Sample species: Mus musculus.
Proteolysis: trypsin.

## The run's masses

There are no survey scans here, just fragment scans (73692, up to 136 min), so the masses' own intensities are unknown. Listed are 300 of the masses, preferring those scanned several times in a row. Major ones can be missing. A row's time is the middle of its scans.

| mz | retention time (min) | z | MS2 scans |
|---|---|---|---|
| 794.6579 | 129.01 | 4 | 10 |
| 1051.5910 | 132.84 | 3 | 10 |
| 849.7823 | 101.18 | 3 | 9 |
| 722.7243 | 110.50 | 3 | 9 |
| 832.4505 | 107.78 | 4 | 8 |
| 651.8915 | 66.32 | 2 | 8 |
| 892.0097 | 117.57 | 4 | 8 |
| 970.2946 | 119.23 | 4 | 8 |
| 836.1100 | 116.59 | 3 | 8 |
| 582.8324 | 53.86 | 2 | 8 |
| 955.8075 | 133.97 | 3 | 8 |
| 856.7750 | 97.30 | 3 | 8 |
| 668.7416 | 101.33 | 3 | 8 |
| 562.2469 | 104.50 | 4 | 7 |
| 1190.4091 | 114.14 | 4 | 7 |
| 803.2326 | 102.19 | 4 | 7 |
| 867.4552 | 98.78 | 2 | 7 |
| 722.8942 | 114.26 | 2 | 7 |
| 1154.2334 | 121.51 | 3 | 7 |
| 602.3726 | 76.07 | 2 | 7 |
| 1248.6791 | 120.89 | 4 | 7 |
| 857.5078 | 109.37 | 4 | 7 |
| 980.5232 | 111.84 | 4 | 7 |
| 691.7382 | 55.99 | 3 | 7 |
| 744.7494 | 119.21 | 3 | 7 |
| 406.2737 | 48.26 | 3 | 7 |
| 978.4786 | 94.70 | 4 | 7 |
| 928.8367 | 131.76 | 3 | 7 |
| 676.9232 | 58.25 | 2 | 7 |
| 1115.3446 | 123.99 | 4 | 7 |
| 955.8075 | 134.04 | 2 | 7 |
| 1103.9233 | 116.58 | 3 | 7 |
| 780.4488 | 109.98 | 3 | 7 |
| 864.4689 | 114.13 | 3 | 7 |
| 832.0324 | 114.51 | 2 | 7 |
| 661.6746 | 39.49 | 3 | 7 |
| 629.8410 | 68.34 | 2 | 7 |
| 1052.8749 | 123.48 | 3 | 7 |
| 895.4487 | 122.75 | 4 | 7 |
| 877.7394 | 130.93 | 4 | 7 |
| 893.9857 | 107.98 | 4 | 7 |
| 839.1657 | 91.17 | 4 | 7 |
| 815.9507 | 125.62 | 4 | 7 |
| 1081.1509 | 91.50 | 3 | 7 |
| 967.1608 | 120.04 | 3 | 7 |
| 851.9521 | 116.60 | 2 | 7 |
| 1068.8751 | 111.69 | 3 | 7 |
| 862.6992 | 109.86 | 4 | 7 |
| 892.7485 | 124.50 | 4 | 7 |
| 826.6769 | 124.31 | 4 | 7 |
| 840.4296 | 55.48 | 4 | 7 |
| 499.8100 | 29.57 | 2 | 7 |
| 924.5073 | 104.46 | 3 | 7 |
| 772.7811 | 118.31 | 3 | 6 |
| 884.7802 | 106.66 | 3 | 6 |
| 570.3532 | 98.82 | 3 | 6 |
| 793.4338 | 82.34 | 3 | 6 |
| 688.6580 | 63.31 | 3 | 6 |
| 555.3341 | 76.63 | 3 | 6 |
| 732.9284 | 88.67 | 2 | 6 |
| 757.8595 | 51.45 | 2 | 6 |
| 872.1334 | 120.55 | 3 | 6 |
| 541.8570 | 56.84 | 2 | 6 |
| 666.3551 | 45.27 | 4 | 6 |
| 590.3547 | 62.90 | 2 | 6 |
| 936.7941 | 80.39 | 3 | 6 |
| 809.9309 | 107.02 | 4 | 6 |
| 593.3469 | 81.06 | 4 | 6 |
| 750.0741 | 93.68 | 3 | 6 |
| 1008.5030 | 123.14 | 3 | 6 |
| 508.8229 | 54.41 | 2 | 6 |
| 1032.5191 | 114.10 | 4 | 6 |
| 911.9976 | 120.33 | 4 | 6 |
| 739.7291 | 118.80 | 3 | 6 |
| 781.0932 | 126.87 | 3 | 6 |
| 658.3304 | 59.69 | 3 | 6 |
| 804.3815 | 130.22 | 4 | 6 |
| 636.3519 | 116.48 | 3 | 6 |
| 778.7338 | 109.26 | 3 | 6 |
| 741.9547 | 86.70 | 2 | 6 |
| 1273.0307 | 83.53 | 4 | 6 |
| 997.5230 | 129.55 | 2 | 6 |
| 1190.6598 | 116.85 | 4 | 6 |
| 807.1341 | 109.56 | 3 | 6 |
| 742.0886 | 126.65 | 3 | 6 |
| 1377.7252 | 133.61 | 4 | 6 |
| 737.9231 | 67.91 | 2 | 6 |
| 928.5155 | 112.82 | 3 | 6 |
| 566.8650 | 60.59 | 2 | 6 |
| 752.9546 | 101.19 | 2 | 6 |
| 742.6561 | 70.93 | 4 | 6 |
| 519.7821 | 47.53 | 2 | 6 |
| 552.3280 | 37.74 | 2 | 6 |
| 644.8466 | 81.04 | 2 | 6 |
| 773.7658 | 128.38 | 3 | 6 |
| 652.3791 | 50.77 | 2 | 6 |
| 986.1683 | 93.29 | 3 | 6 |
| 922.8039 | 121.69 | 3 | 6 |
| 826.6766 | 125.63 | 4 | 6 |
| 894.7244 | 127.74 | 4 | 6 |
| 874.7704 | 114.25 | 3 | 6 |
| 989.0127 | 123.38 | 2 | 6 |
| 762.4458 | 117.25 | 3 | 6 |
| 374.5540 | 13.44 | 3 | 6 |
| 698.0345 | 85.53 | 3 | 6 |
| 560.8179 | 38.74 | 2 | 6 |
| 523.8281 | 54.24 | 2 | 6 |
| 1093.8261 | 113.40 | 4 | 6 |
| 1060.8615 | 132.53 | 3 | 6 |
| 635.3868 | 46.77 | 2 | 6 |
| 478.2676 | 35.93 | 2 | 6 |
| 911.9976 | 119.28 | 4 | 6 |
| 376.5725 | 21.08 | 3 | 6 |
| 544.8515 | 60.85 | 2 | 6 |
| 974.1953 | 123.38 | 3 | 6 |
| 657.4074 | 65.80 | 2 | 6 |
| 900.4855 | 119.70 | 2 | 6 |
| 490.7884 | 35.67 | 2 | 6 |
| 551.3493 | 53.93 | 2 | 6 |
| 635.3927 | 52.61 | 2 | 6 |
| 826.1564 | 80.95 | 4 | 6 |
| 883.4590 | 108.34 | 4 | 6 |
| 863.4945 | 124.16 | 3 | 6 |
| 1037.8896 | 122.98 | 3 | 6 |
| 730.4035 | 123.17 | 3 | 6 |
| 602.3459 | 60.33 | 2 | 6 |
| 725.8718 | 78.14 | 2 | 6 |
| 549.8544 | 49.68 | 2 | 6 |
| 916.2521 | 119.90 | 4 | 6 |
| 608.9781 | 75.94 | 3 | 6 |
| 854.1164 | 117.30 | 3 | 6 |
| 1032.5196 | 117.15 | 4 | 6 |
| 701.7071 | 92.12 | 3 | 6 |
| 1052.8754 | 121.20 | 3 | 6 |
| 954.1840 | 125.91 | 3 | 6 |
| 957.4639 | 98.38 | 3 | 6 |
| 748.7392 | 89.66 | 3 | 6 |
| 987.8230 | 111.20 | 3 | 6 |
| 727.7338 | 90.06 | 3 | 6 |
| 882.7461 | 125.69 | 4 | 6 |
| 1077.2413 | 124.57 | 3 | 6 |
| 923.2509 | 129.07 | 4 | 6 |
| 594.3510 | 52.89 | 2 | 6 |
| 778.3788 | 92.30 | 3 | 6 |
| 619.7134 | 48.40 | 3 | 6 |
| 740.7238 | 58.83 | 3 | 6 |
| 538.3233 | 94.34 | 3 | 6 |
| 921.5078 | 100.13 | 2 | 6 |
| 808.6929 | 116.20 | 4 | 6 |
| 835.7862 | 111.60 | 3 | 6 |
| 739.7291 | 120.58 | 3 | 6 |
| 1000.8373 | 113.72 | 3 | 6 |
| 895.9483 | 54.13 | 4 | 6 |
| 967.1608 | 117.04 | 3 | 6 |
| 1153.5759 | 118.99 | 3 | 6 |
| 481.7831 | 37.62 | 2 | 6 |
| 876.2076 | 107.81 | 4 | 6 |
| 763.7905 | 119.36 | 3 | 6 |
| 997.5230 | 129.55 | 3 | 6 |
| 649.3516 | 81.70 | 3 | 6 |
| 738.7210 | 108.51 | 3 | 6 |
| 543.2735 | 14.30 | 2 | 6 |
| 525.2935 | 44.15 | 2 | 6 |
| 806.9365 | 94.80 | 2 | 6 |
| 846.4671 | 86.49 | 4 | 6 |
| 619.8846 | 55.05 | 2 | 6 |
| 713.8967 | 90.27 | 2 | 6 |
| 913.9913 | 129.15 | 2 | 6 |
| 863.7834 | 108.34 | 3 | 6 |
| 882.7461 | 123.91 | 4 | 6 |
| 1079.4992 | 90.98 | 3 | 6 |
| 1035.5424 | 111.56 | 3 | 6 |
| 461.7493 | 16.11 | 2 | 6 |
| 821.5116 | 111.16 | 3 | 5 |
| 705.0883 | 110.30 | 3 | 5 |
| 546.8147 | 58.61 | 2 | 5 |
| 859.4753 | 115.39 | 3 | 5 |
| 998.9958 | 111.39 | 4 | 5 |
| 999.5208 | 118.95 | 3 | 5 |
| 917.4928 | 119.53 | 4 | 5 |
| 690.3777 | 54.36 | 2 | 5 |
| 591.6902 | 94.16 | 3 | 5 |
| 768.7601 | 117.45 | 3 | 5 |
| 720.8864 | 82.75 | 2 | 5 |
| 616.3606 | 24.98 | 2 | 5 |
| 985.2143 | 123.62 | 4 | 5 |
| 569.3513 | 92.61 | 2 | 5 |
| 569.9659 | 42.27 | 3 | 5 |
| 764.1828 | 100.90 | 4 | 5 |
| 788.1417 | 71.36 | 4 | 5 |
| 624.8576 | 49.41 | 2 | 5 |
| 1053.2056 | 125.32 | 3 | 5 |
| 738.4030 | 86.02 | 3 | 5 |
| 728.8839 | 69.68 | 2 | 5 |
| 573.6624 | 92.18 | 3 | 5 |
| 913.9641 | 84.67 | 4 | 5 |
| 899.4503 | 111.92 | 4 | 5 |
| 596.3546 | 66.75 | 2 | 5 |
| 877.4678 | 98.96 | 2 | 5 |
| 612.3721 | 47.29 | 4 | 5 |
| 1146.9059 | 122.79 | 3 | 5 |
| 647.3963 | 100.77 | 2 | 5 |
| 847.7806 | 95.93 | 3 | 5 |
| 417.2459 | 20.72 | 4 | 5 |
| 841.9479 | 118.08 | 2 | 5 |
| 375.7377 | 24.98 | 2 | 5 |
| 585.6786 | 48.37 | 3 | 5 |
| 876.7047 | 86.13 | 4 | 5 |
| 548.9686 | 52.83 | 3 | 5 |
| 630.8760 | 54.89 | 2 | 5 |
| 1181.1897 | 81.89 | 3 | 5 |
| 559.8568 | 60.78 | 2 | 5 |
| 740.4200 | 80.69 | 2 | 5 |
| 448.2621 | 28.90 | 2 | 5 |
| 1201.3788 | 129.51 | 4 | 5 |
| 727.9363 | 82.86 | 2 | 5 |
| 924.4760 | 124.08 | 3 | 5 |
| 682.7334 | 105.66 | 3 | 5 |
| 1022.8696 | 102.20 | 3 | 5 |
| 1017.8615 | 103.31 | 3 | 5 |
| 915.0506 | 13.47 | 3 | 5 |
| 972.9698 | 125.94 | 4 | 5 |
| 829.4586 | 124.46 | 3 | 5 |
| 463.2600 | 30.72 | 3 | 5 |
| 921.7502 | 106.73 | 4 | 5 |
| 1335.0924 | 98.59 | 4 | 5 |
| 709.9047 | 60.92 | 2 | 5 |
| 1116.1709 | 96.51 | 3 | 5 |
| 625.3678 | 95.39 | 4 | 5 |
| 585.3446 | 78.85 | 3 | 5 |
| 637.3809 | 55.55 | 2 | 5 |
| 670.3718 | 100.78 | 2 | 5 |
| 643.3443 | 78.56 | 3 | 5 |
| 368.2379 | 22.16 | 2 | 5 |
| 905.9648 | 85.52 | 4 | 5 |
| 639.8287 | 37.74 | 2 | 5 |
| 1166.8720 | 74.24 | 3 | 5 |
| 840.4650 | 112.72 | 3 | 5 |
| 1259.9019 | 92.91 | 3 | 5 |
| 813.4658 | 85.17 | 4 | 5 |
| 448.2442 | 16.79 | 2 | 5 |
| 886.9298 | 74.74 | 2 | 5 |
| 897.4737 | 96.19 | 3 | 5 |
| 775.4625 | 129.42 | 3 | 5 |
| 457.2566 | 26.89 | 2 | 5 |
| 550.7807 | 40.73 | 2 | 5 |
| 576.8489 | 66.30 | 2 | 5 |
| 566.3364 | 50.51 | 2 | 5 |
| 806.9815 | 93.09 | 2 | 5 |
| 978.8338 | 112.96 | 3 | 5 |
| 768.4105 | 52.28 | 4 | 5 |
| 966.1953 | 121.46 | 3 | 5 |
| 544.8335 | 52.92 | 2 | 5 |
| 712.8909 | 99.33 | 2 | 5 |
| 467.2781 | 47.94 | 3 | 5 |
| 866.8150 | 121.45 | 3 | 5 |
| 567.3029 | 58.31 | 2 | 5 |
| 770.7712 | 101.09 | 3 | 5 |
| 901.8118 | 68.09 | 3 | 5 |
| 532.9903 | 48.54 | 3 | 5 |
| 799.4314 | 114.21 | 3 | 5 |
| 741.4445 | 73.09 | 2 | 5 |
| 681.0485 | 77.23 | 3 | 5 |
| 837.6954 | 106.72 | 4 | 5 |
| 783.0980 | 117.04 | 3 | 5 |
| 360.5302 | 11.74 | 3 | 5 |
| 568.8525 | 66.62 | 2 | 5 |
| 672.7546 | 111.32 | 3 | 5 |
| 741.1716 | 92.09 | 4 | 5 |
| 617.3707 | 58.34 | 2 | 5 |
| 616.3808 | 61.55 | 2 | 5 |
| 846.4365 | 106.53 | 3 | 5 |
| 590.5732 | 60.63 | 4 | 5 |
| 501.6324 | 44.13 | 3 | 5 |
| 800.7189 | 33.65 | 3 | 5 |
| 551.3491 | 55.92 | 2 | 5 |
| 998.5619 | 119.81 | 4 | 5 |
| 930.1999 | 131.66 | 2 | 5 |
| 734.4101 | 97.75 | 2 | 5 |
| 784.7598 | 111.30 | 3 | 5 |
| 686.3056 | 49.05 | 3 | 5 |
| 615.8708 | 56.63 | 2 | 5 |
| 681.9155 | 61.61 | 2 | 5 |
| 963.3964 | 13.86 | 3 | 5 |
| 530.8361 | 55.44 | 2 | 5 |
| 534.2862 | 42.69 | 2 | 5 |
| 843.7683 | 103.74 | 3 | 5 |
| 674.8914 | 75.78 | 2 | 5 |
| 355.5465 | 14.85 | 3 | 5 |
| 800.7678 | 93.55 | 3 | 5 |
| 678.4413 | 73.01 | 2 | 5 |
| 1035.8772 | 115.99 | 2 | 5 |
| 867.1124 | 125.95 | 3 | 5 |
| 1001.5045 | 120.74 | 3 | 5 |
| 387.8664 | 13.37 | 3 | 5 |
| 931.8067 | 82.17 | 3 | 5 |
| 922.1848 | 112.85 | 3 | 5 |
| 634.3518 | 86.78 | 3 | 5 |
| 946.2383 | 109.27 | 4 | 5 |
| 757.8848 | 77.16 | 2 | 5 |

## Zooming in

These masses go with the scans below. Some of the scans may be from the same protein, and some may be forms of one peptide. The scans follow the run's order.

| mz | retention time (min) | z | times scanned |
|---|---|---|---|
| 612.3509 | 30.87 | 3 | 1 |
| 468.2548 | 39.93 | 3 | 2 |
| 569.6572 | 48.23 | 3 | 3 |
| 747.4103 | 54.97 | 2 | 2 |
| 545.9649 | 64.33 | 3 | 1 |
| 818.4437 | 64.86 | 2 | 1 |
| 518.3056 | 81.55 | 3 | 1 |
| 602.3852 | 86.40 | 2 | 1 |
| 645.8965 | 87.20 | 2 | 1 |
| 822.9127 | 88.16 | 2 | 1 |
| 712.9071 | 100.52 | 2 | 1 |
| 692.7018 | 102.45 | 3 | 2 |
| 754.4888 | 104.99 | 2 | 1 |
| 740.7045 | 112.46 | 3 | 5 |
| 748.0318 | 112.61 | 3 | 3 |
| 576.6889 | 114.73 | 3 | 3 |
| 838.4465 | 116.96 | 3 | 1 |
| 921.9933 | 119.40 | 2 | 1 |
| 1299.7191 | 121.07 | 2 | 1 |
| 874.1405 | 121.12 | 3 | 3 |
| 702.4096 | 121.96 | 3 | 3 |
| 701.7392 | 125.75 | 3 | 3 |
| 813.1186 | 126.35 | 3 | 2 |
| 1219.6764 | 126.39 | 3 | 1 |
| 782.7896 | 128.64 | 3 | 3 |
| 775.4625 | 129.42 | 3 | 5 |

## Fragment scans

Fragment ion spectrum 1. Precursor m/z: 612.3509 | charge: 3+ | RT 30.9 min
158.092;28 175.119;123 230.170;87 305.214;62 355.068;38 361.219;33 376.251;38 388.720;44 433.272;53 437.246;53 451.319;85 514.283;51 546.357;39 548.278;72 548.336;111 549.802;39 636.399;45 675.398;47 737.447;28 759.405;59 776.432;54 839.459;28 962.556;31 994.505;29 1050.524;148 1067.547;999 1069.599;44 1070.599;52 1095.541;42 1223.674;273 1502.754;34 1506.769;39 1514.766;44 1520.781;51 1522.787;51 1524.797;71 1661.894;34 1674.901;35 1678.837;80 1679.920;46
Peak assignments:
cleaved tag 305.214
b5²⁺ 388.720
b6²⁺ 437.246
y1 451.319
b8²⁺ 514.283
b9²⁺ 549.802
y3 636.399
y4 737.447
b5-NH3 759.405
b5 776.432
y7 962.556
Match: (+304.21)-RGNSGPPGATGQK(+304.21)
Assignment confidence: 0.90
Other possibilities: none

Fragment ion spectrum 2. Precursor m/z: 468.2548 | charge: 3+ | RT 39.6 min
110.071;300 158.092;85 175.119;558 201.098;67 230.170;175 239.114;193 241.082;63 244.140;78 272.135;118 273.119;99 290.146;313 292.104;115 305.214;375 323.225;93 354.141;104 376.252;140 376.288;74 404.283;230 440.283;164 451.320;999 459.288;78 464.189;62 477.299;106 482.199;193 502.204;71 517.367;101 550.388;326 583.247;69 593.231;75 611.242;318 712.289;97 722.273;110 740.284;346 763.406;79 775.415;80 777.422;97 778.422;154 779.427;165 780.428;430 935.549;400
Peak assignments:
immonium H 110.071
b2 239.114
cleaved tag 305.214
b3 354.141
y1 451.320
b4-H2O 464.189
b4 482.199
y2 550.388
a5 583.247
b5-H2O 593.231
b5 611.242
a6 712.289
b6-H2O 722.273
b6 740.284
Match: HTDQEELVK(+304.21)
Assignment confidence: 0.99
Other possibilities: none

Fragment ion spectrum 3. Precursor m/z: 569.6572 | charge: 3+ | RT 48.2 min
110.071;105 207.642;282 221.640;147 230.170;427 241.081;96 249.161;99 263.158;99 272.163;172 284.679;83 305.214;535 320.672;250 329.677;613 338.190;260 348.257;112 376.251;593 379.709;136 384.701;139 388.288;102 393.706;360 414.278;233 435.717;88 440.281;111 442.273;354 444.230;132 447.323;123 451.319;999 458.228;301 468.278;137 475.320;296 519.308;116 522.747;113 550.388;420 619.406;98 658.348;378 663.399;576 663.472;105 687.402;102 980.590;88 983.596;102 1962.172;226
Compared with scan 2, the neutral mass is about 304.21 Da heavier. Recurring here: scan 2's y1 and y2. Shifted by that mass: that scan's b3 to 658.348.
Peak assignments:
immonium H 110.071
b1²⁺ 221.640
b2-H2O²⁺ 263.158
b2²⁺ 272.163
cleaved tag 305.214
b3-H2O²⁺ 320.672
b3²⁺ 329.677
b4-H2O²⁺ 384.701
b4²⁺ 393.706
a1 414.278
b1 442.273
y1 451.319
b5²⁺ 458.228
b6²⁺ 522.747
y2 550.388
b3 658.348
y3 663.472
Match: (+304.21)-HTDQEELVK(+304.21)
Assignment confidence: 0.99
Other possibilities: none

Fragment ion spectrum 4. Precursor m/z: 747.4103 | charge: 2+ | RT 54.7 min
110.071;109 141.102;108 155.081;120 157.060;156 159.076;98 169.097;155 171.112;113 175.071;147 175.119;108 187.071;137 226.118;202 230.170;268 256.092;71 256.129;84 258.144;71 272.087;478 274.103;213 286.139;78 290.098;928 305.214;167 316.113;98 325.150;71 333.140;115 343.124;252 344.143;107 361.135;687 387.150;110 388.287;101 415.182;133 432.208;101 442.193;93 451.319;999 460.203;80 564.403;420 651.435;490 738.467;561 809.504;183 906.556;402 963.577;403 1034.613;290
Peak assignments:
internal PA-CO 141.102
internal GP 155.081
b2-H2O 157.060
internal AS 159.076
internal PA 169.097
internal AV 171.112
b2 175.071
internal DA 187.071
internal AGP 226.118
internal SDA-H2O 256.092
internal PAS 256.129
b3-H2O 272.087
internal SDA 274.103
internal DAV 286.139
b3 290.098
cleaved tag 305.214
a4 333.140
b4-H2O 343.124
b4 361.135
a5 432.208
b5-H2O 442.193
y1 451.319
b5 460.203
y2 564.403
y3 651.435
y4 738.467
y5 809.504
y6 906.556
y7 963.577
y8 1034.613
Match: SSDAVAGPASSLK(+304.21)
Assignment confidence: 0.99
Other possibilities: none

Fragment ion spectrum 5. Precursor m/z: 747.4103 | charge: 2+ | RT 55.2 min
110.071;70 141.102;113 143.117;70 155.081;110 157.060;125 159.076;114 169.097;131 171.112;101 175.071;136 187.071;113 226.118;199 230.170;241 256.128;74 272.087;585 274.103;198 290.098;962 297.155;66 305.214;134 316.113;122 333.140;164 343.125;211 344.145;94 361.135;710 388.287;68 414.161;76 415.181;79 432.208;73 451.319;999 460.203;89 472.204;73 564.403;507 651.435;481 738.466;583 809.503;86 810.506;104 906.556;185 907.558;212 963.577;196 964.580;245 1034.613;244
The same precursor as scan 4. The peaks in common include scan 4's y1, y2, y3, y4, y5, y6, y7 and y8.
Peak assignments:
internal PA-CO 141.102
internal AV-CO 143.117
internal GP 155.081
b2-H2O 157.060
internal AS 159.076
internal PA 169.097
internal AV 171.112
b2 175.071
internal DA 187.071
internal AGP 226.118
internal PAS 256.128
b3-H2O 272.087
internal SDA 274.103
b3 290.098
internal AGPA 297.155
cleaved tag 305.214
a4 333.140
b4-H2O 343.125
b4 361.135
a5 432.208
y1 451.319
b5 460.203
y2 564.403
y3 651.435
y4 738.466
y5 809.503
y6 906.556
y6+i 907.558
y7 963.577
y8 1034.613
Match: SSDAVAGPASSLK(+304.21)
Assignment confidence: 0.99
Other possibilities: none

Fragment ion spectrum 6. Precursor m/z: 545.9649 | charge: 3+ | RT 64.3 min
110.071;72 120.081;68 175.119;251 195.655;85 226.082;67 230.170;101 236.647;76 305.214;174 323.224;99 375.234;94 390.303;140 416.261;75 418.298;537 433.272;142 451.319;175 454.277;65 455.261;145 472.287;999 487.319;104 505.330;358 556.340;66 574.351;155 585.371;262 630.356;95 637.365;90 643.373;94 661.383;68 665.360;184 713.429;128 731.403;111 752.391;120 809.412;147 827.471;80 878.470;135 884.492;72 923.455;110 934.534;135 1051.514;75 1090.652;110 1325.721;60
Peak assignments:
y1 175.119
y4²⁺ 236.647
cleaved tag 305.214
y3 375.234
a1 390.303
b1 418.298
y4-H2O 454.277
y4-NH3 455.261
y4 472.287
b2-H2O 487.319
b2 505.330
y5 585.371
a3 637.365
b3 665.360
y6 713.429
b4 752.391
b5 809.412
y7 827.471
y8 884.492
b6 923.455
b7 1051.514
Match: (+304.21)-ISC(+57.02)SGNQLPTVR
Assignment confidence: 0.99
Other possibilities: none

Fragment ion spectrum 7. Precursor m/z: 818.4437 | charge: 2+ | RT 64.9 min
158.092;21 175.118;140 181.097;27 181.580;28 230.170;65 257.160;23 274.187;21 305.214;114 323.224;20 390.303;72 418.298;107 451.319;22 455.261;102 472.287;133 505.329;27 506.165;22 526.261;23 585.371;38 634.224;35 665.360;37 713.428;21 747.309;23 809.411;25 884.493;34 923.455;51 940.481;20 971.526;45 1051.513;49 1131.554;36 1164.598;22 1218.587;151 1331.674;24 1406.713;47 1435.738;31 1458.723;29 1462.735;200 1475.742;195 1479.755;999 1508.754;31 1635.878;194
The same neutral mass as scan 6, at another charge. Shared peaks include that scan's b5, b6, b7, y1, y4, y5, y6 and y8.
Peak assignments:
y1-NH3 158.092
y1 175.118
y2-NH3 257.160
y2 274.187
cleaved tag 305.214
a1 390.303
b1 418.298
y4-NH3 455.261
y4 472.287
b2 505.329
y5 585.371
b3 665.360
y6 713.428
b5 809.411
y8 884.493
b6 923.455
y9 971.526
b7 1051.513
y10 1131.554
b8 1164.598
y11 1218.587
precursor 1635.878
Match: (+304.21)-ISC(+57.02)SGNQLPTVR
Assignment confidence: 0.99
Other possibilities: none

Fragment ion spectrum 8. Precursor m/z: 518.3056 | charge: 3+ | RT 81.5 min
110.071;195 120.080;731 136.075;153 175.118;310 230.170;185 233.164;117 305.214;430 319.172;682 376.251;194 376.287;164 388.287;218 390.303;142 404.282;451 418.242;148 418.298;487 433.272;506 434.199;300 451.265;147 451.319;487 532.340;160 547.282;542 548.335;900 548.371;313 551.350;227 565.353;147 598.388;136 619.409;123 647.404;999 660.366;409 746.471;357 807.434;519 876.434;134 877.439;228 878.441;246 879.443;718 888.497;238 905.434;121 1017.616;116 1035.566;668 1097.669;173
Peak assignments:
immonium F 120.080
y1 175.118
cleaved tag 305.214
y3 319.172
y4 434.199
y5 547.282
b2 548.335
b7-H2O²⁺ 551.350
a3 619.409
b3 647.404
y6 660.366
b4 746.471
y7 807.434
y8-H2O 888.497
Match: K(+304.21)DVVFLIDGSR
Assignment confidence: 0.98
Other possibilities: none

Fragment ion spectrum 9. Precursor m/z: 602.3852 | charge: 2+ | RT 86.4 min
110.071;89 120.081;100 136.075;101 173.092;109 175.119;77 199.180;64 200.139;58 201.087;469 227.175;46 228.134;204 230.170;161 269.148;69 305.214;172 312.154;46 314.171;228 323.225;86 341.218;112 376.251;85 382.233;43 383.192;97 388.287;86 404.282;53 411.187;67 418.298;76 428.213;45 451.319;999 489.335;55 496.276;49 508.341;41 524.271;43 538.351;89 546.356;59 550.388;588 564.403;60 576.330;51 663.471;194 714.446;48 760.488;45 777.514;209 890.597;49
Peak assignments:
a2 173.092
internal IL-CO 199.180
internal LN-CO 200.139
b2 201.087
internal IL 227.175
internal LN 228.134
cleaved tag 305.214
b3 314.171
internal ILN 341.218
y1 451.319
b5-NH3 524.271
y2 550.388
y3 663.471
y4-NH3 760.488
y4 777.514
y5 890.597
Match: AEILNLVK(+304.21)
Assignment confidence: 0.99
Other possibilities: none

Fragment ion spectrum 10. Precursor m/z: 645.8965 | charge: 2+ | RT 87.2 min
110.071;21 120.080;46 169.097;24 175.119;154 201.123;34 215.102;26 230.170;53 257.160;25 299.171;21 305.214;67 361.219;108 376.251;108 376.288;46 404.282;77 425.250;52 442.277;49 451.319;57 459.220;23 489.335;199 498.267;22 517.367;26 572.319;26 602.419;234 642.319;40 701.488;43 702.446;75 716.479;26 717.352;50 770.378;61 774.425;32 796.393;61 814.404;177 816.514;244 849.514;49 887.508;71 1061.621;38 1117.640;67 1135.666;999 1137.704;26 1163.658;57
Peak assignments:
immonium F 120.080
y1 175.119
y2-NH3 257.160
internal LGQ 299.171
cleaved tag 305.214
a1 376.288
b1 404.282
y4-NH3 425.250
y4 442.277
b2 517.367
y5-NH3 572.319
b4 702.446
y7 774.425
b5 849.514
y8 887.508
Match: (+304.21)-VLGQFPAVR
Assignment confidence: 0.99
Other possibilities: none

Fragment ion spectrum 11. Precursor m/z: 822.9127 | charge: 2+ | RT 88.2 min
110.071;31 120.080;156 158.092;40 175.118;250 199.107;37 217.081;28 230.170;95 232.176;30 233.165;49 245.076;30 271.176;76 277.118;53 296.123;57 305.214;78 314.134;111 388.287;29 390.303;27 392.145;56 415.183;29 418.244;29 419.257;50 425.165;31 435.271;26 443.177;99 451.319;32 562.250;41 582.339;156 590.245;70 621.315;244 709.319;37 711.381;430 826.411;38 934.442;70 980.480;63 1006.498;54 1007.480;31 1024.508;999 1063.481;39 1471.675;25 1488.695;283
Peak assignments:
immonium F 120.080
y1-NH3 158.092
y1 175.118
internal PT 199.107
internal TD 217.081
internal DE 245.076
y2-NH3 271.176
internal EF 277.118
internal DPT-H2O 296.123
cleaved tag 305.214
internal DPT 314.134
internal DEF 392.145
y3-NH3 418.244
b1 419.257
y3 435.271
internal PTDE 443.177
y4 582.339
internal PTDEF 590.245
b3 621.315
y5 711.381
y6 826.411
b6 934.442
y8-H2O 1006.498
y8-NH3 1007.480
y8 1024.508
b7 1063.481
Match: (+304.21)-NSDPTDEFFLR
Assignment confidence: 0.99
Other possibilities: none

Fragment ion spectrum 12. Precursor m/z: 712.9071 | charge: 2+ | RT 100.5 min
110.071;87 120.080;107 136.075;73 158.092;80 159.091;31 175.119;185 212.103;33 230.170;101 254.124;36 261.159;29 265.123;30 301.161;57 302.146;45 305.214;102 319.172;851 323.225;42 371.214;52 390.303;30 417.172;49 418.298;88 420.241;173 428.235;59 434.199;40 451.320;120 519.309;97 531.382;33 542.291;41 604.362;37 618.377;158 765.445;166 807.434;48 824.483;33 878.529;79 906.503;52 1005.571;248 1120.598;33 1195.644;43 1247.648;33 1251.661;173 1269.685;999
Compared with scan 8, this peptide measures about 128.10 Da lighter. Shared peaks include scan 8's y1, y3, y4 and y7. Moved by the same mass: that scan's b2 to 420.241 (b1 here), b3 to 519.309 (b2 here), b4 to 618.377 (b3 here).
Peak assignments:
immonium F 120.080
y1-NH3 158.092
y1 175.119
internal FL 261.159
y3-H2O 301.161
y3-NH3 302.146
cleaved tag 305.214
y3 319.172
y4-NH3 417.172
b1 420.241
y4 434.199
b2 519.309
b3 618.377
b4 765.445
y7 807.434
b5 878.529
y8 906.503
y9 1005.571
Match: (+304.21)-DVVFLIDGSR
Assignment confidence: 0.99
Other possibilities: none

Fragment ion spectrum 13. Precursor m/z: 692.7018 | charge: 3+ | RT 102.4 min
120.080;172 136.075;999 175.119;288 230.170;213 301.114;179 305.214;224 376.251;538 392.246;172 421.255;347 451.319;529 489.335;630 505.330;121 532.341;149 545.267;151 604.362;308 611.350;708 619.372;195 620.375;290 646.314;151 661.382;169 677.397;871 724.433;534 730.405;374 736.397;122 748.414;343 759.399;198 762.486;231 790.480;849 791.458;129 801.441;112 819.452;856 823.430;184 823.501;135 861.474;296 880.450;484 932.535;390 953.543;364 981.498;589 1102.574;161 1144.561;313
Peak assignments:
immonium F 120.080
immonium Y 136.075
y1 175.119
cleaved tag 305.214
b1 376.251
y3 421.255
b2 489.335
b3 604.362
b4 661.382
b5-H2O 730.405
y6 736.397
b5 748.414
a6 791.458
b6-H2O 801.441
b6 819.452
y7 823.430
y8 880.450
b7 932.535
y9 981.498
y10 1144.561
Match: (+304.21)-ALN(+0.98)GSALYTGSSLDFVR
Assignment confidence: 0.99
Other possibilities: none

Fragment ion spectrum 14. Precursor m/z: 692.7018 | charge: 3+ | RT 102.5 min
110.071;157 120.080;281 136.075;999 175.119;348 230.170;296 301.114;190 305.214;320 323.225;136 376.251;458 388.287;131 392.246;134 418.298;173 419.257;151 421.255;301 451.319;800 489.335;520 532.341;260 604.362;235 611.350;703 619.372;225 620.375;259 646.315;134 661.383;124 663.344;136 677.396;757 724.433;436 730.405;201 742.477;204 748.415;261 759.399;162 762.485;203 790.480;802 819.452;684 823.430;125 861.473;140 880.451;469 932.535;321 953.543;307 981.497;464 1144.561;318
The same precursor as scan 13 and at about the same time. Recurring here: scan 13's b6, b7, y1, y3, y7, y8, y9 and y10.
Peak assignments:
immonium F 120.080
immonium Y 136.075
y1 175.119
cleaved tag 305.214
b1 376.251
y3 421.255
b2 489.335
b3 604.362
b4 661.383
b5-H2O 730.405
b5 748.415
b6 819.452
y7 823.430
y8 880.451
b7 932.535
y9 981.497
y10 1144.561
Match: (+304.21)-ALN(+0.98)GSALYTGSSLDFVR
Assignment confidence: 0.99
Other possibilities: none

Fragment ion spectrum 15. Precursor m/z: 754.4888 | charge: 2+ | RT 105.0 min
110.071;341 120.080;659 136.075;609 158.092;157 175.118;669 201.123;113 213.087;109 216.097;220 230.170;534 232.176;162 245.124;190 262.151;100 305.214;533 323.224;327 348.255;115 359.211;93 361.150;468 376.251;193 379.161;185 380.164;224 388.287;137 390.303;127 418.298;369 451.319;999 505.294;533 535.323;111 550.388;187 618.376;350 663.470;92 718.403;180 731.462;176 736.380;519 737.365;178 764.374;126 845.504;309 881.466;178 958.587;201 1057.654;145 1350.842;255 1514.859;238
Compared with scan 9, the neutral mass is about 304.21 Da heavier. The peaks in common include scan 9's y1, y2 and y3. Moved by the same mass: that scan's b2 to 505.294, b3 to 618.376.
Peak assignments:
cleaved tag 305.214
a1 348.255
b1 376.251
y1 451.319
b2 505.294
y2 550.388
b3 618.376
y3 663.470
b4 731.462
b5 845.504
b6 958.587
b7 1057.654
Match: (+304.21)-AEILNLVK(+304.21)
Assignment confidence: 0.99
Other possibilities: none

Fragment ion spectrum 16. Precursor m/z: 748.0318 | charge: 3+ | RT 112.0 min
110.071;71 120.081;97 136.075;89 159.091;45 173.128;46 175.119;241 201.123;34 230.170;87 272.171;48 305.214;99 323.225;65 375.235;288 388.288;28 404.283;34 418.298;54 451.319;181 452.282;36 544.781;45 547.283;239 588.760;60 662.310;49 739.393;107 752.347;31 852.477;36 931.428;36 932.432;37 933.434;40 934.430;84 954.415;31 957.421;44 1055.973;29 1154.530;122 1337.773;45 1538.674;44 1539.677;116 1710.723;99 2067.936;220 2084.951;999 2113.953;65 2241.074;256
Peak assignments:
immonium F 120.081
immonium Y 136.075
y1 175.119
cleaved tag 305.214
y3 375.235
b1 452.282
y5 547.283
y6 662.310
b4 739.393
y13²⁺ 752.347
b5 852.477
y8 954.415
y10 1154.530
Match: (+304.21)-FASEIVDTVYEDGDSIR plus a sodium ion in place of a proton (+21.982 Da), site not determined
Assignment confidence: 0.90
Other possibilities: none

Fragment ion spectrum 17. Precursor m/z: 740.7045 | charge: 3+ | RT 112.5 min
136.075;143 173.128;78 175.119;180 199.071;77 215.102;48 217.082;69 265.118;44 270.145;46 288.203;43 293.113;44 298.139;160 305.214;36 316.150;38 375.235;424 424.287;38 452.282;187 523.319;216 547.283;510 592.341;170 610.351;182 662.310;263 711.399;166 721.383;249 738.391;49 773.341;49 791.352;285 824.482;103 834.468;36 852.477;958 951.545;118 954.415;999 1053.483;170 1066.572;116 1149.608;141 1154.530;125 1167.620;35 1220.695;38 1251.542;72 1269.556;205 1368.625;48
Compared with scan 16, this peptide measures about 21.98 Da lighter. The peaks in common include scan 16's b1, b5, y1, y3, y5, y6, y8 and y10.
Peak assignments:
immonium Y 136.075
y1 175.119
internal SE-H2O 199.071
internal VD 215.102
internal SE 217.082
internal YE-CO 265.118
y2 288.203
internal YE 293.113
internal VDT-H2O 298.139
cleaved tag 305.214
internal VDT 316.150
y3 375.235
a1 424.287
b1 452.282
b2 523.319
y5 547.283
b3-H2O 592.341
b3 610.351
y6 662.310
b4-H2O 721.383
y7-H2O 773.341
y7 791.352
a5 824.482
b5-H2O 834.468
b5 852.477
b6 951.545
y8 954.415
y9 1053.483
b7 1066.572
b8-H2O 1149.608
y10 1154.530
b8 1167.620
y11-H2O 1251.542
y11 1269.556
y12 1368.625
Match: (+304.21)-FASEIVDTVYEDGDSIR
Assignment confidence: 0.99
Other possibilities: none

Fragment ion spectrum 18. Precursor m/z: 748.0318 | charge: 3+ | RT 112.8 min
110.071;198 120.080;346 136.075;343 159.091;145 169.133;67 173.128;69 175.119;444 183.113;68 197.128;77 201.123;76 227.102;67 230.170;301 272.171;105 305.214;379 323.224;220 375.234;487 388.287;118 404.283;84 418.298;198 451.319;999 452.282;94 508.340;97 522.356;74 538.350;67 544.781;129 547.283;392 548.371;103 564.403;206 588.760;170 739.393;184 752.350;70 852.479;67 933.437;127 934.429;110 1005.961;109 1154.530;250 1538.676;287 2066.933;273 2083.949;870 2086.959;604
Peak assignments:
immonium F 120.080
immonium Y 136.075
y1 175.119
cleaved tag 305.214
y3 375.234
b1 452.282
y5 547.283
b4 739.393
y13²⁺ 752.350
b5 852.479
y10 1154.530
Match: (+304.21)-FASEIVDTVYEDGDSIR plus a sodium ion in place of a proton (+21.982 Da), site not determined
Assignment confidence: 0.40
Other possibilities: none

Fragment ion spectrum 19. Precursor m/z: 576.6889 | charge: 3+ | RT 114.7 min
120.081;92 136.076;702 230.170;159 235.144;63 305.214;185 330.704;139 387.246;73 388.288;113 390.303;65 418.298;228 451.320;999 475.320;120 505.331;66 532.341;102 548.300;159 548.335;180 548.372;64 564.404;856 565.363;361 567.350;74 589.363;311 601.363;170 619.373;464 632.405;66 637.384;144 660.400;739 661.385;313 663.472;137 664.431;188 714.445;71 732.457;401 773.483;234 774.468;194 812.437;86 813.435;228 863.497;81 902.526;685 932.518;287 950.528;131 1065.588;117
Peak assignments:
immonium Y 136.076
cleaved tag 305.214
a1 390.303
b1 418.298
y1 451.320
b2 475.320
y2 564.404
b3 589.363
a4 632.405
b4 660.400
y3 663.472
b5 773.483
b6 902.526
b7 1065.588
Match: (+304.21)-IGNALEYVLK(+304.21)
Assignment confidence: 0.99
Other possibilities: none

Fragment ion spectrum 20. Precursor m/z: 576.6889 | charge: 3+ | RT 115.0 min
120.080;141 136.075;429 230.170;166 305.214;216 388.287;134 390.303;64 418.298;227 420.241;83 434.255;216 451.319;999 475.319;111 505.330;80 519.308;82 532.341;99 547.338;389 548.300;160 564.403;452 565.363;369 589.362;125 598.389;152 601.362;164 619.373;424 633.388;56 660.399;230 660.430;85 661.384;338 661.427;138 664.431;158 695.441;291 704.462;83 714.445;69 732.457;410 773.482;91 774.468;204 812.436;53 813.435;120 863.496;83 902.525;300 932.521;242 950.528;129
The same precursor as scan 19 and at about the same time. Shared peaks include scan 19's b1, b2, b3, b4, b5, b6, y1 and y2.
Peak assignments:
immonium Y 136.075
cleaved tag 305.214
a1 390.303
b1 418.298
y1 451.319
b2 475.319
y2 564.403
b3 589.362
b4 660.399
b5 773.482
b6 902.525
Match: (+304.21)-IGNALEYVLK(+304.21)
Assignment confidence: 0.99
Other possibilities: none
Likely also present: (+304.21)-LNSLMSLVNK(+304.21) (3+), giving b2 532.341, y2 565.363, b3 619.373, y3 664.431, b4 732.457, b5 863.496, b6 950.528

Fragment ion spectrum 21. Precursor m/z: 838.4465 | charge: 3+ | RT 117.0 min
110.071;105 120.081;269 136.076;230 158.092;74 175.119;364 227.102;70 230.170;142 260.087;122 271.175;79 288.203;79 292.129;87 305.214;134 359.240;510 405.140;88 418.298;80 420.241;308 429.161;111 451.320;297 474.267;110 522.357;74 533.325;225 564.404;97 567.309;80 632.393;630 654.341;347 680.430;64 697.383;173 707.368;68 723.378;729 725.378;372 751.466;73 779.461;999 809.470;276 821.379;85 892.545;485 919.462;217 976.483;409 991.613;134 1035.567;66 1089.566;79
Peak assignments:
immonium F 120.081
y1-NH3 158.092
y1 175.119
internal DGS 260.087
y2-NH3 271.175
y2 288.203
cleaved tag 305.214
y3 359.240
b1 420.241
y4 474.267
b2 533.325
b3 632.393
a4 751.466
b4 779.461
b5 892.545
y8 919.462
y9 976.483
b6 991.613
y10 1089.566
Match: (+304.21)-DIVFLVDGSSSLGPSNFN(+0.98)AIR
Assignment confidence: 0.98
Other possibilities: none

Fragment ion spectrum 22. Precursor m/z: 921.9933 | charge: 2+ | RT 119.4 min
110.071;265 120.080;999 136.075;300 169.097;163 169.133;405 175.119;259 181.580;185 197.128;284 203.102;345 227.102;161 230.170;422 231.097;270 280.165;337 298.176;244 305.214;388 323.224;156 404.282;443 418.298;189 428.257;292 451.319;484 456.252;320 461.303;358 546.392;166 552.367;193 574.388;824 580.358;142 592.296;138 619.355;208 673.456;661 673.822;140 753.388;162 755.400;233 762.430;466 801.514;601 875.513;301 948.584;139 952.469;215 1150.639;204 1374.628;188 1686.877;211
Peak assignments:
immonium F 120.080
internal TPV-H2O 280.165
internal TPV 298.176
cleaved tag 305.214
b1 404.282
b2 461.303
a3 546.392
b3 574.388
y5 592.296
b4 673.456
b5 801.514
b6 948.584
b8 1150.639
Match: (+304.21)-VGLVQFSDTPVTEF
Assignment confidence: 0.99
Other possibilities: none

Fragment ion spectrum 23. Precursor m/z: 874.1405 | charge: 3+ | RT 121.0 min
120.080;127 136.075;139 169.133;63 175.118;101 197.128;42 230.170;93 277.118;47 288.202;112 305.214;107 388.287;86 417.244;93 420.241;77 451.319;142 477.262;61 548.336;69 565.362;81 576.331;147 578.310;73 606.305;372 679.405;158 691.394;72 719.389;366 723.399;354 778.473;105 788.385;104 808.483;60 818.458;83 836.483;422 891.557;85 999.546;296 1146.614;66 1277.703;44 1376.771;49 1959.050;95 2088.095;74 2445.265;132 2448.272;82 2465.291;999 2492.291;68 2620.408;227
Peak assignments: -
Match: no peptide assigned

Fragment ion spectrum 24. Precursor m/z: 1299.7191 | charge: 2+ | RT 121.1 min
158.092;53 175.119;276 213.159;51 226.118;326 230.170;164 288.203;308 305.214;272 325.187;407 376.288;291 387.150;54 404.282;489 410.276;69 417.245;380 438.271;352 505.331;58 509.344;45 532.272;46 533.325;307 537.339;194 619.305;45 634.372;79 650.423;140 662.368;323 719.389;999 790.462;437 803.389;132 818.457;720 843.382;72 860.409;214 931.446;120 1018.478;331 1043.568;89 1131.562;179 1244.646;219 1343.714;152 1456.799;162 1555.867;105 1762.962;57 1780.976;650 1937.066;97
Peak assignments:
y1-NH3 158.092
y1 175.119
internal VL 213.159
internal PQ 226.118
y2 288.203
cleaved tag 305.214
internal VPQ 325.187
a1 376.288
internal PSSD 387.150
b1 404.282
y3 417.245
internal PQVL 438.271
a2 505.331
y4 532.272
b2 533.325
internal PQVLV 537.339
y5 619.305
a3 634.372
internal PQVLVL 650.423
b3 662.368
b4 719.389
a5 790.462
y7 803.389
b5 818.457
y8-NH3 843.382
y8 860.409
y9 931.446
y10 1018.478
b7 1043.568
y11 1131.562
y12 1244.646
y13 1343.714
y14 1456.799
y15 1555.867
y17-H2O 1762.962
y17 1780.976
y19 1937.066
Match: (+304.21)-VEEGVPQVLVLISAGPSSDEIR
Assignment confidence: 0.99
Other possibilities: none

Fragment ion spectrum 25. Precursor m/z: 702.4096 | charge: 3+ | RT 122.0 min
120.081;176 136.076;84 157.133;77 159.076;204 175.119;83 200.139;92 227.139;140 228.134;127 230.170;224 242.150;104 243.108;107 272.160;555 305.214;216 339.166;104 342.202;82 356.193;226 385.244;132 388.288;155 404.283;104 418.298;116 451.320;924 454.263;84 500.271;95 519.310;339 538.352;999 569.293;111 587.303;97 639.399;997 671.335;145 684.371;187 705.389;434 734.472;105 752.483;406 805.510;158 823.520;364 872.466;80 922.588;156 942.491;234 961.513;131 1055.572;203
Peak assignments:
b2 159.076
internal NL-CO 200.139
internal NL 228.134
internal IQ 242.150
internal QN 243.108
b3 272.160
cleaved tag 305.214
internal LLD 342.202
internal IQN 356.193
b4 385.244
y1 451.320
b5 500.271
y2 538.352
b6-H2O 569.293
b6 587.303
y3 639.399
y4-H2O 734.472
y4 752.483
y5-H2O 805.510
y5 823.520
y6 922.588
b9 942.491
b10 1055.572
Match: SALLDSIQNLQVALTSK(+304.21)
Assignment confidence: 0.99
Other possibilities: none

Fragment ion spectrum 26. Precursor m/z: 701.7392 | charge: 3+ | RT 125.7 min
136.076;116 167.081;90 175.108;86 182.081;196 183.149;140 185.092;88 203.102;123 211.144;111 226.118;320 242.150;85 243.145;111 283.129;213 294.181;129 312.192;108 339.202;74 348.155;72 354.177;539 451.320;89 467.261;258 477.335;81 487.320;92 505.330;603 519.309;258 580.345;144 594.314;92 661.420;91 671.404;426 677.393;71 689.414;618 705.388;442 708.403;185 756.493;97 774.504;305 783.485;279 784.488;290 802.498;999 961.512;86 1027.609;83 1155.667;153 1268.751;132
Peak assignments:
immonium Y 136.076
internal PS-H2O 167.081
internal TT-CO 175.108
y1 182.081
internal LP-CO 183.149
internal PS 185.092
internal TT 203.102
internal LP 211.144
internal PQ 226.118
internal QL 242.150
y2 283.129
internal PLT-H2O 294.181
internal PLT 312.192
internal LPQ 339.202
internal PQQ 354.177
internal LPQQ 467.261
a2 477.335
b2-H2O 487.320
b2 505.330
internal PQQLI 580.345
y5 594.314
a4 661.420
b4-H2O 671.404
b4 689.414
internal PQQLIQ 708.403
a5 774.504
b5-H2O 784.488
b5 802.498
b7 1027.609
b8 1155.667
b9 1268.751
Match: (+304.21)-SLPSLPQQLIQPLTTY
Assignment confidence: 0.99
Other possibilities: none

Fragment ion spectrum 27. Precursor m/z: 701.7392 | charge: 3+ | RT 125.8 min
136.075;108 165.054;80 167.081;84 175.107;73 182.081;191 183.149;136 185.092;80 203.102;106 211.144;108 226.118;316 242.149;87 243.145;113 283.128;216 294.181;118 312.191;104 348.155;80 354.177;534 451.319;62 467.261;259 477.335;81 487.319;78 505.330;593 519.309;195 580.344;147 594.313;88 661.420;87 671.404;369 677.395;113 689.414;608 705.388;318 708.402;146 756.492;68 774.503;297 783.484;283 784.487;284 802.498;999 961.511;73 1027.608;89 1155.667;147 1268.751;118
The same precursor as scan 26 and at about the same time. Shared peaks include that scan's b4, b5, b7, b8, b9, y1, y2 and y5.
Peak assignments:
immonium Y 136.075
internal PS-H2O 167.081
internal TT-CO 175.107
y1 182.081
internal LP-CO 183.149
internal PS 185.092
internal TT 203.102
internal LP 211.144
internal PQ 226.118
internal QL 242.149
y2 283.128
internal PLT-H2O 294.181
internal PLT 312.191
internal PQQ 354.177
internal LPQQ 467.261
a2 477.335
b2-H2O 487.319
b2 505.330
internal PQQLI 580.344
y5 594.313
a4 661.420
b4-H2O 671.404
b4 689.414
internal PQQLIQ 708.402
a5 774.503
b5-H2O 784.487
b5 802.498
b7 1027.608
b8 1155.667
b9 1268.751
Match: (+304.21)-SLPSLPQQLIQPLTTY
Assignment confidence: 0.99
Other possibilities: none

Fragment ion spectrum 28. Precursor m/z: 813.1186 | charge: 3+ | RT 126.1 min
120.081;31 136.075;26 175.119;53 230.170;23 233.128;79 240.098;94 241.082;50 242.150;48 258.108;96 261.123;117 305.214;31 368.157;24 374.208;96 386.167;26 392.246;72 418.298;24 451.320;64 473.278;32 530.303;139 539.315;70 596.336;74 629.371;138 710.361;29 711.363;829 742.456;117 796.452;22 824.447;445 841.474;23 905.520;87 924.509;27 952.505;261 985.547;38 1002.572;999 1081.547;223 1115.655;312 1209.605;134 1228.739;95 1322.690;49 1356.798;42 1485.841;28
Peak assignments:
immonium F 120.081
immonium Y 136.075
y1 175.119
internal PY-CO 233.128
internal QE-H2O 240.098
internal LQ 242.150
internal QE 258.108
internal PY 261.123
cleaved tag 305.214
internal QEQ-H2O 368.157
internal LPY 374.208
internal QEQ 386.167
b1 392.246
y4 473.278
y5 530.303
b2 539.315
b3 596.336
y6 629.371
b4 711.363
y7 742.456
a5 796.452
b5 824.447
y8 905.520
a6 924.509
b6 952.505
y9-NH3 985.547
y9 1002.572
b7 1081.547
y10 1115.655
b8 1209.605
y11 1228.739
b9 1322.690
y12 1356.798
y13 1485.841
Match: (+304.21)-SFGDLQEQILPYLVGVAQR
Assignment confidence: 0.99
Other possibilities: none

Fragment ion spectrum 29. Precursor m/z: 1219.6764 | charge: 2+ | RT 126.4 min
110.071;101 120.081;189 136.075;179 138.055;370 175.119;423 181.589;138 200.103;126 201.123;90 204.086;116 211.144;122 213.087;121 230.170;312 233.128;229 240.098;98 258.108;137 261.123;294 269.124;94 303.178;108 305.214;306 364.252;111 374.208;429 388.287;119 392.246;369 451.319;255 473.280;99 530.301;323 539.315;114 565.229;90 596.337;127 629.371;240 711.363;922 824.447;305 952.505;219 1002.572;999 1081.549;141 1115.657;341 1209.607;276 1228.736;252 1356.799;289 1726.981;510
Peak assignments:
immonium F 120.081
immonium Y 136.075
y1 175.119
internal AQ 200.103
internal LP 211.144
internal PY-CO 233.128
internal QE-H2O 240.098
internal QE 258.108
internal PY 261.123
y2 303.178
cleaved tag 305.214
a1 364.252
internal LPY 374.208
b1 392.246
y4 473.280
y5 530.301
b2 539.315
b3 596.337
y6 629.371
b4 711.363
b5 824.447
b6 952.505
y9 1002.572
b7 1081.549
y10 1115.657
b8 1209.607
y11 1228.736
y12 1356.799
y15 1726.981
Match: (+304.21)-SFGDLQEQILPYLVGVAQR at M+1
Assignment confidence: 0.99
Other possibilities: none

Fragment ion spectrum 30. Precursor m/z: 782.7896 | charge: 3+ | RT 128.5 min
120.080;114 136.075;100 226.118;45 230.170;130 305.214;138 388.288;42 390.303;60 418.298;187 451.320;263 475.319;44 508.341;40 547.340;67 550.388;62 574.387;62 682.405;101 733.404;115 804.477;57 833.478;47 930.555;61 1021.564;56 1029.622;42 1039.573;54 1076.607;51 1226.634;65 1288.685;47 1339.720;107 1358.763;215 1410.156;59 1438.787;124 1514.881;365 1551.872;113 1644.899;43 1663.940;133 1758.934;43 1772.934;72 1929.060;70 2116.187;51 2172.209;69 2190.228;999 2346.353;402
Peak assignments: -
Match: unknown

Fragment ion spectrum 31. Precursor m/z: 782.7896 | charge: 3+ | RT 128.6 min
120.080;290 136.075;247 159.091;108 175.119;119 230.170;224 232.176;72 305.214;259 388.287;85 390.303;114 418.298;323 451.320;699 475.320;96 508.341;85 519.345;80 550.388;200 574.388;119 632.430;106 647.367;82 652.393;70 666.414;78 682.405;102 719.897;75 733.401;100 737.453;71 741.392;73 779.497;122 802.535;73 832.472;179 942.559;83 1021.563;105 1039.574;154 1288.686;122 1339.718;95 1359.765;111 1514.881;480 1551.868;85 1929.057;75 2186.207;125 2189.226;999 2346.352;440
Peak assignments: -
Match: no peptide assigned

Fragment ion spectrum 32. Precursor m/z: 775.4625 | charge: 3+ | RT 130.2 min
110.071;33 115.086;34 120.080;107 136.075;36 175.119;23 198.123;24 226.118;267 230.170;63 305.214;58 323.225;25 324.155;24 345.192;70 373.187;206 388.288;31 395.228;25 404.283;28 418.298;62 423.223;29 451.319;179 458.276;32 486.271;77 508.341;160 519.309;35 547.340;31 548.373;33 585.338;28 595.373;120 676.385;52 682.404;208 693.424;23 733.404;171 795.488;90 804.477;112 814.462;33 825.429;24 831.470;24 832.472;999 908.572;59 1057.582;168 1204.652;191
Peak assignments:
immonium F 120.080
internal PQ-CO 198.123
internal PQ 226.118
cleaved tag 305.214
internal PQF 373.187
b1 418.298
y1 451.319
internal PQFL 486.271
y2 508.341
b2 547.340
internal PQFLV 585.338
y3 595.373
b3 676.385
y4 682.404
b4 733.404
y5 795.488
a5 804.477
b5-H2O 814.462
b5 832.472
y6 908.572
b7 1057.582
b8 1204.652
Match: (+304.21)-IEEGVPQFLVLISSGK(+304.21)
Assignment confidence: 0.99
Other possibilities: none

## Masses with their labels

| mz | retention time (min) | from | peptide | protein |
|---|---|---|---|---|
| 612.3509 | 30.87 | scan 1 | (+304.21)-RGNSGPPGATGQK(+304.21) | Col6a3 |
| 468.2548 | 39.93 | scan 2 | HTDQEELVK(+304.21) | Col6a3 |
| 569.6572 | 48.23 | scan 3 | (+304.21)-HTDQEELVK(+304.21) | Col6a3 |
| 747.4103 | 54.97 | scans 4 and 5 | SSDAVAGPASSLK(+304.21) | Col6a3 |
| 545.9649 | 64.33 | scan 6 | (+304.21)-ISC(+57.02)SGNQLPTVR | Col6a3 |
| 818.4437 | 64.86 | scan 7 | (+304.21)-ISC(+57.02)SGNQLPTVR | Col6a3 |
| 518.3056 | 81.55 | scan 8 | K(+304.21)DVVFLIDGSR | Col6a3 |
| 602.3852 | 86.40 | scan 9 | AEILNLVK(+304.21) | Col6a3 |
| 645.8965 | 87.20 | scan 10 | (+304.21)-VLGQFPAVR | Col6a3 |
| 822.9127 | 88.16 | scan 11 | (+304.21)-NSDPTDEFFLR | Col6a3 |
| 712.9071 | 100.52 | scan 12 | (+304.21)-DVVFLIDGSR | Col6a3 |
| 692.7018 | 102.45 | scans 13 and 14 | (+304.21)-ALN(+0.98)GSALYTGSSLDFVR | Col6a3 |
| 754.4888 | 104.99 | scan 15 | (+304.21)-AEILNLVK(+304.21) | Col6a3 |
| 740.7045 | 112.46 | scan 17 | (+304.21)-FASEIVDTVYEDGDSIR | Col6a3 |
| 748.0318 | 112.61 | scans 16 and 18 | (+304.21)-FASEIVDTVYEDGDSIR + a sodium ion in place of a proton (+21.982 Da) (site open) | Col6a3 |
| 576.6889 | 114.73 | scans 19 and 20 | (+304.21)-IGNALEYVLK(+304.21) | Col6a3 |
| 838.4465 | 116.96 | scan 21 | (+304.21)-DIVFLVDGSSSLGPSNFN(+0.98)AIR | Col6a3 |
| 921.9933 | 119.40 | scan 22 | (+304.21)-VGLVQFSDTPVTEF | Col6a3 |
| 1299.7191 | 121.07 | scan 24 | (+304.21)-VEEGVPQVLVLISAGPSSDEIR | Col6a3 |
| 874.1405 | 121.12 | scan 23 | unlabelled | - |
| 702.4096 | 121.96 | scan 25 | SALLDSIQNLQVALTSK(+304.21) | Col6a3 |
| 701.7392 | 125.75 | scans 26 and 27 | (+304.21)-SLPSLPQQLIQPLTTY | Col6a3 |
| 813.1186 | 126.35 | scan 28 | (+304.21)-SFGDLQEQILPYLVGVAQR | Col6a3 |
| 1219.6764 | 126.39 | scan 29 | (+304.21)-SFGDLQEQILPYLVGVAQR at M+1 | Col6a3 |
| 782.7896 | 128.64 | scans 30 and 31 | unlabelled | - |
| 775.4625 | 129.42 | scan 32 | (+304.21)-IEEGVPQFLVLISSGK(+304.21) | Col6a3 |

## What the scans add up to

- Scans 1, 2, 3, 4, 5, 6, 7, 8, 9, 10, 11, 12, 13, 14, 15, 16, 17, 19, 20, 21, 22, 24, 25, 26, 27, 28, 29 and 32: 19 peptides of Collagen alpha-3(VI) chain (Col6a3, E9PWQ3). These scans cover residues 341-362, 406-424, 444-464, 516-532, 677-690, 803-818, 847-855, 896-903, 951-963, 1229-1239, 1309-1318, 1329-1344, 1369-1377, 1658-1674, 1681-1691, 1872-1883, 2340-2352 and 2464-2480 of its 3284 residues. Scan 18 may belong here too.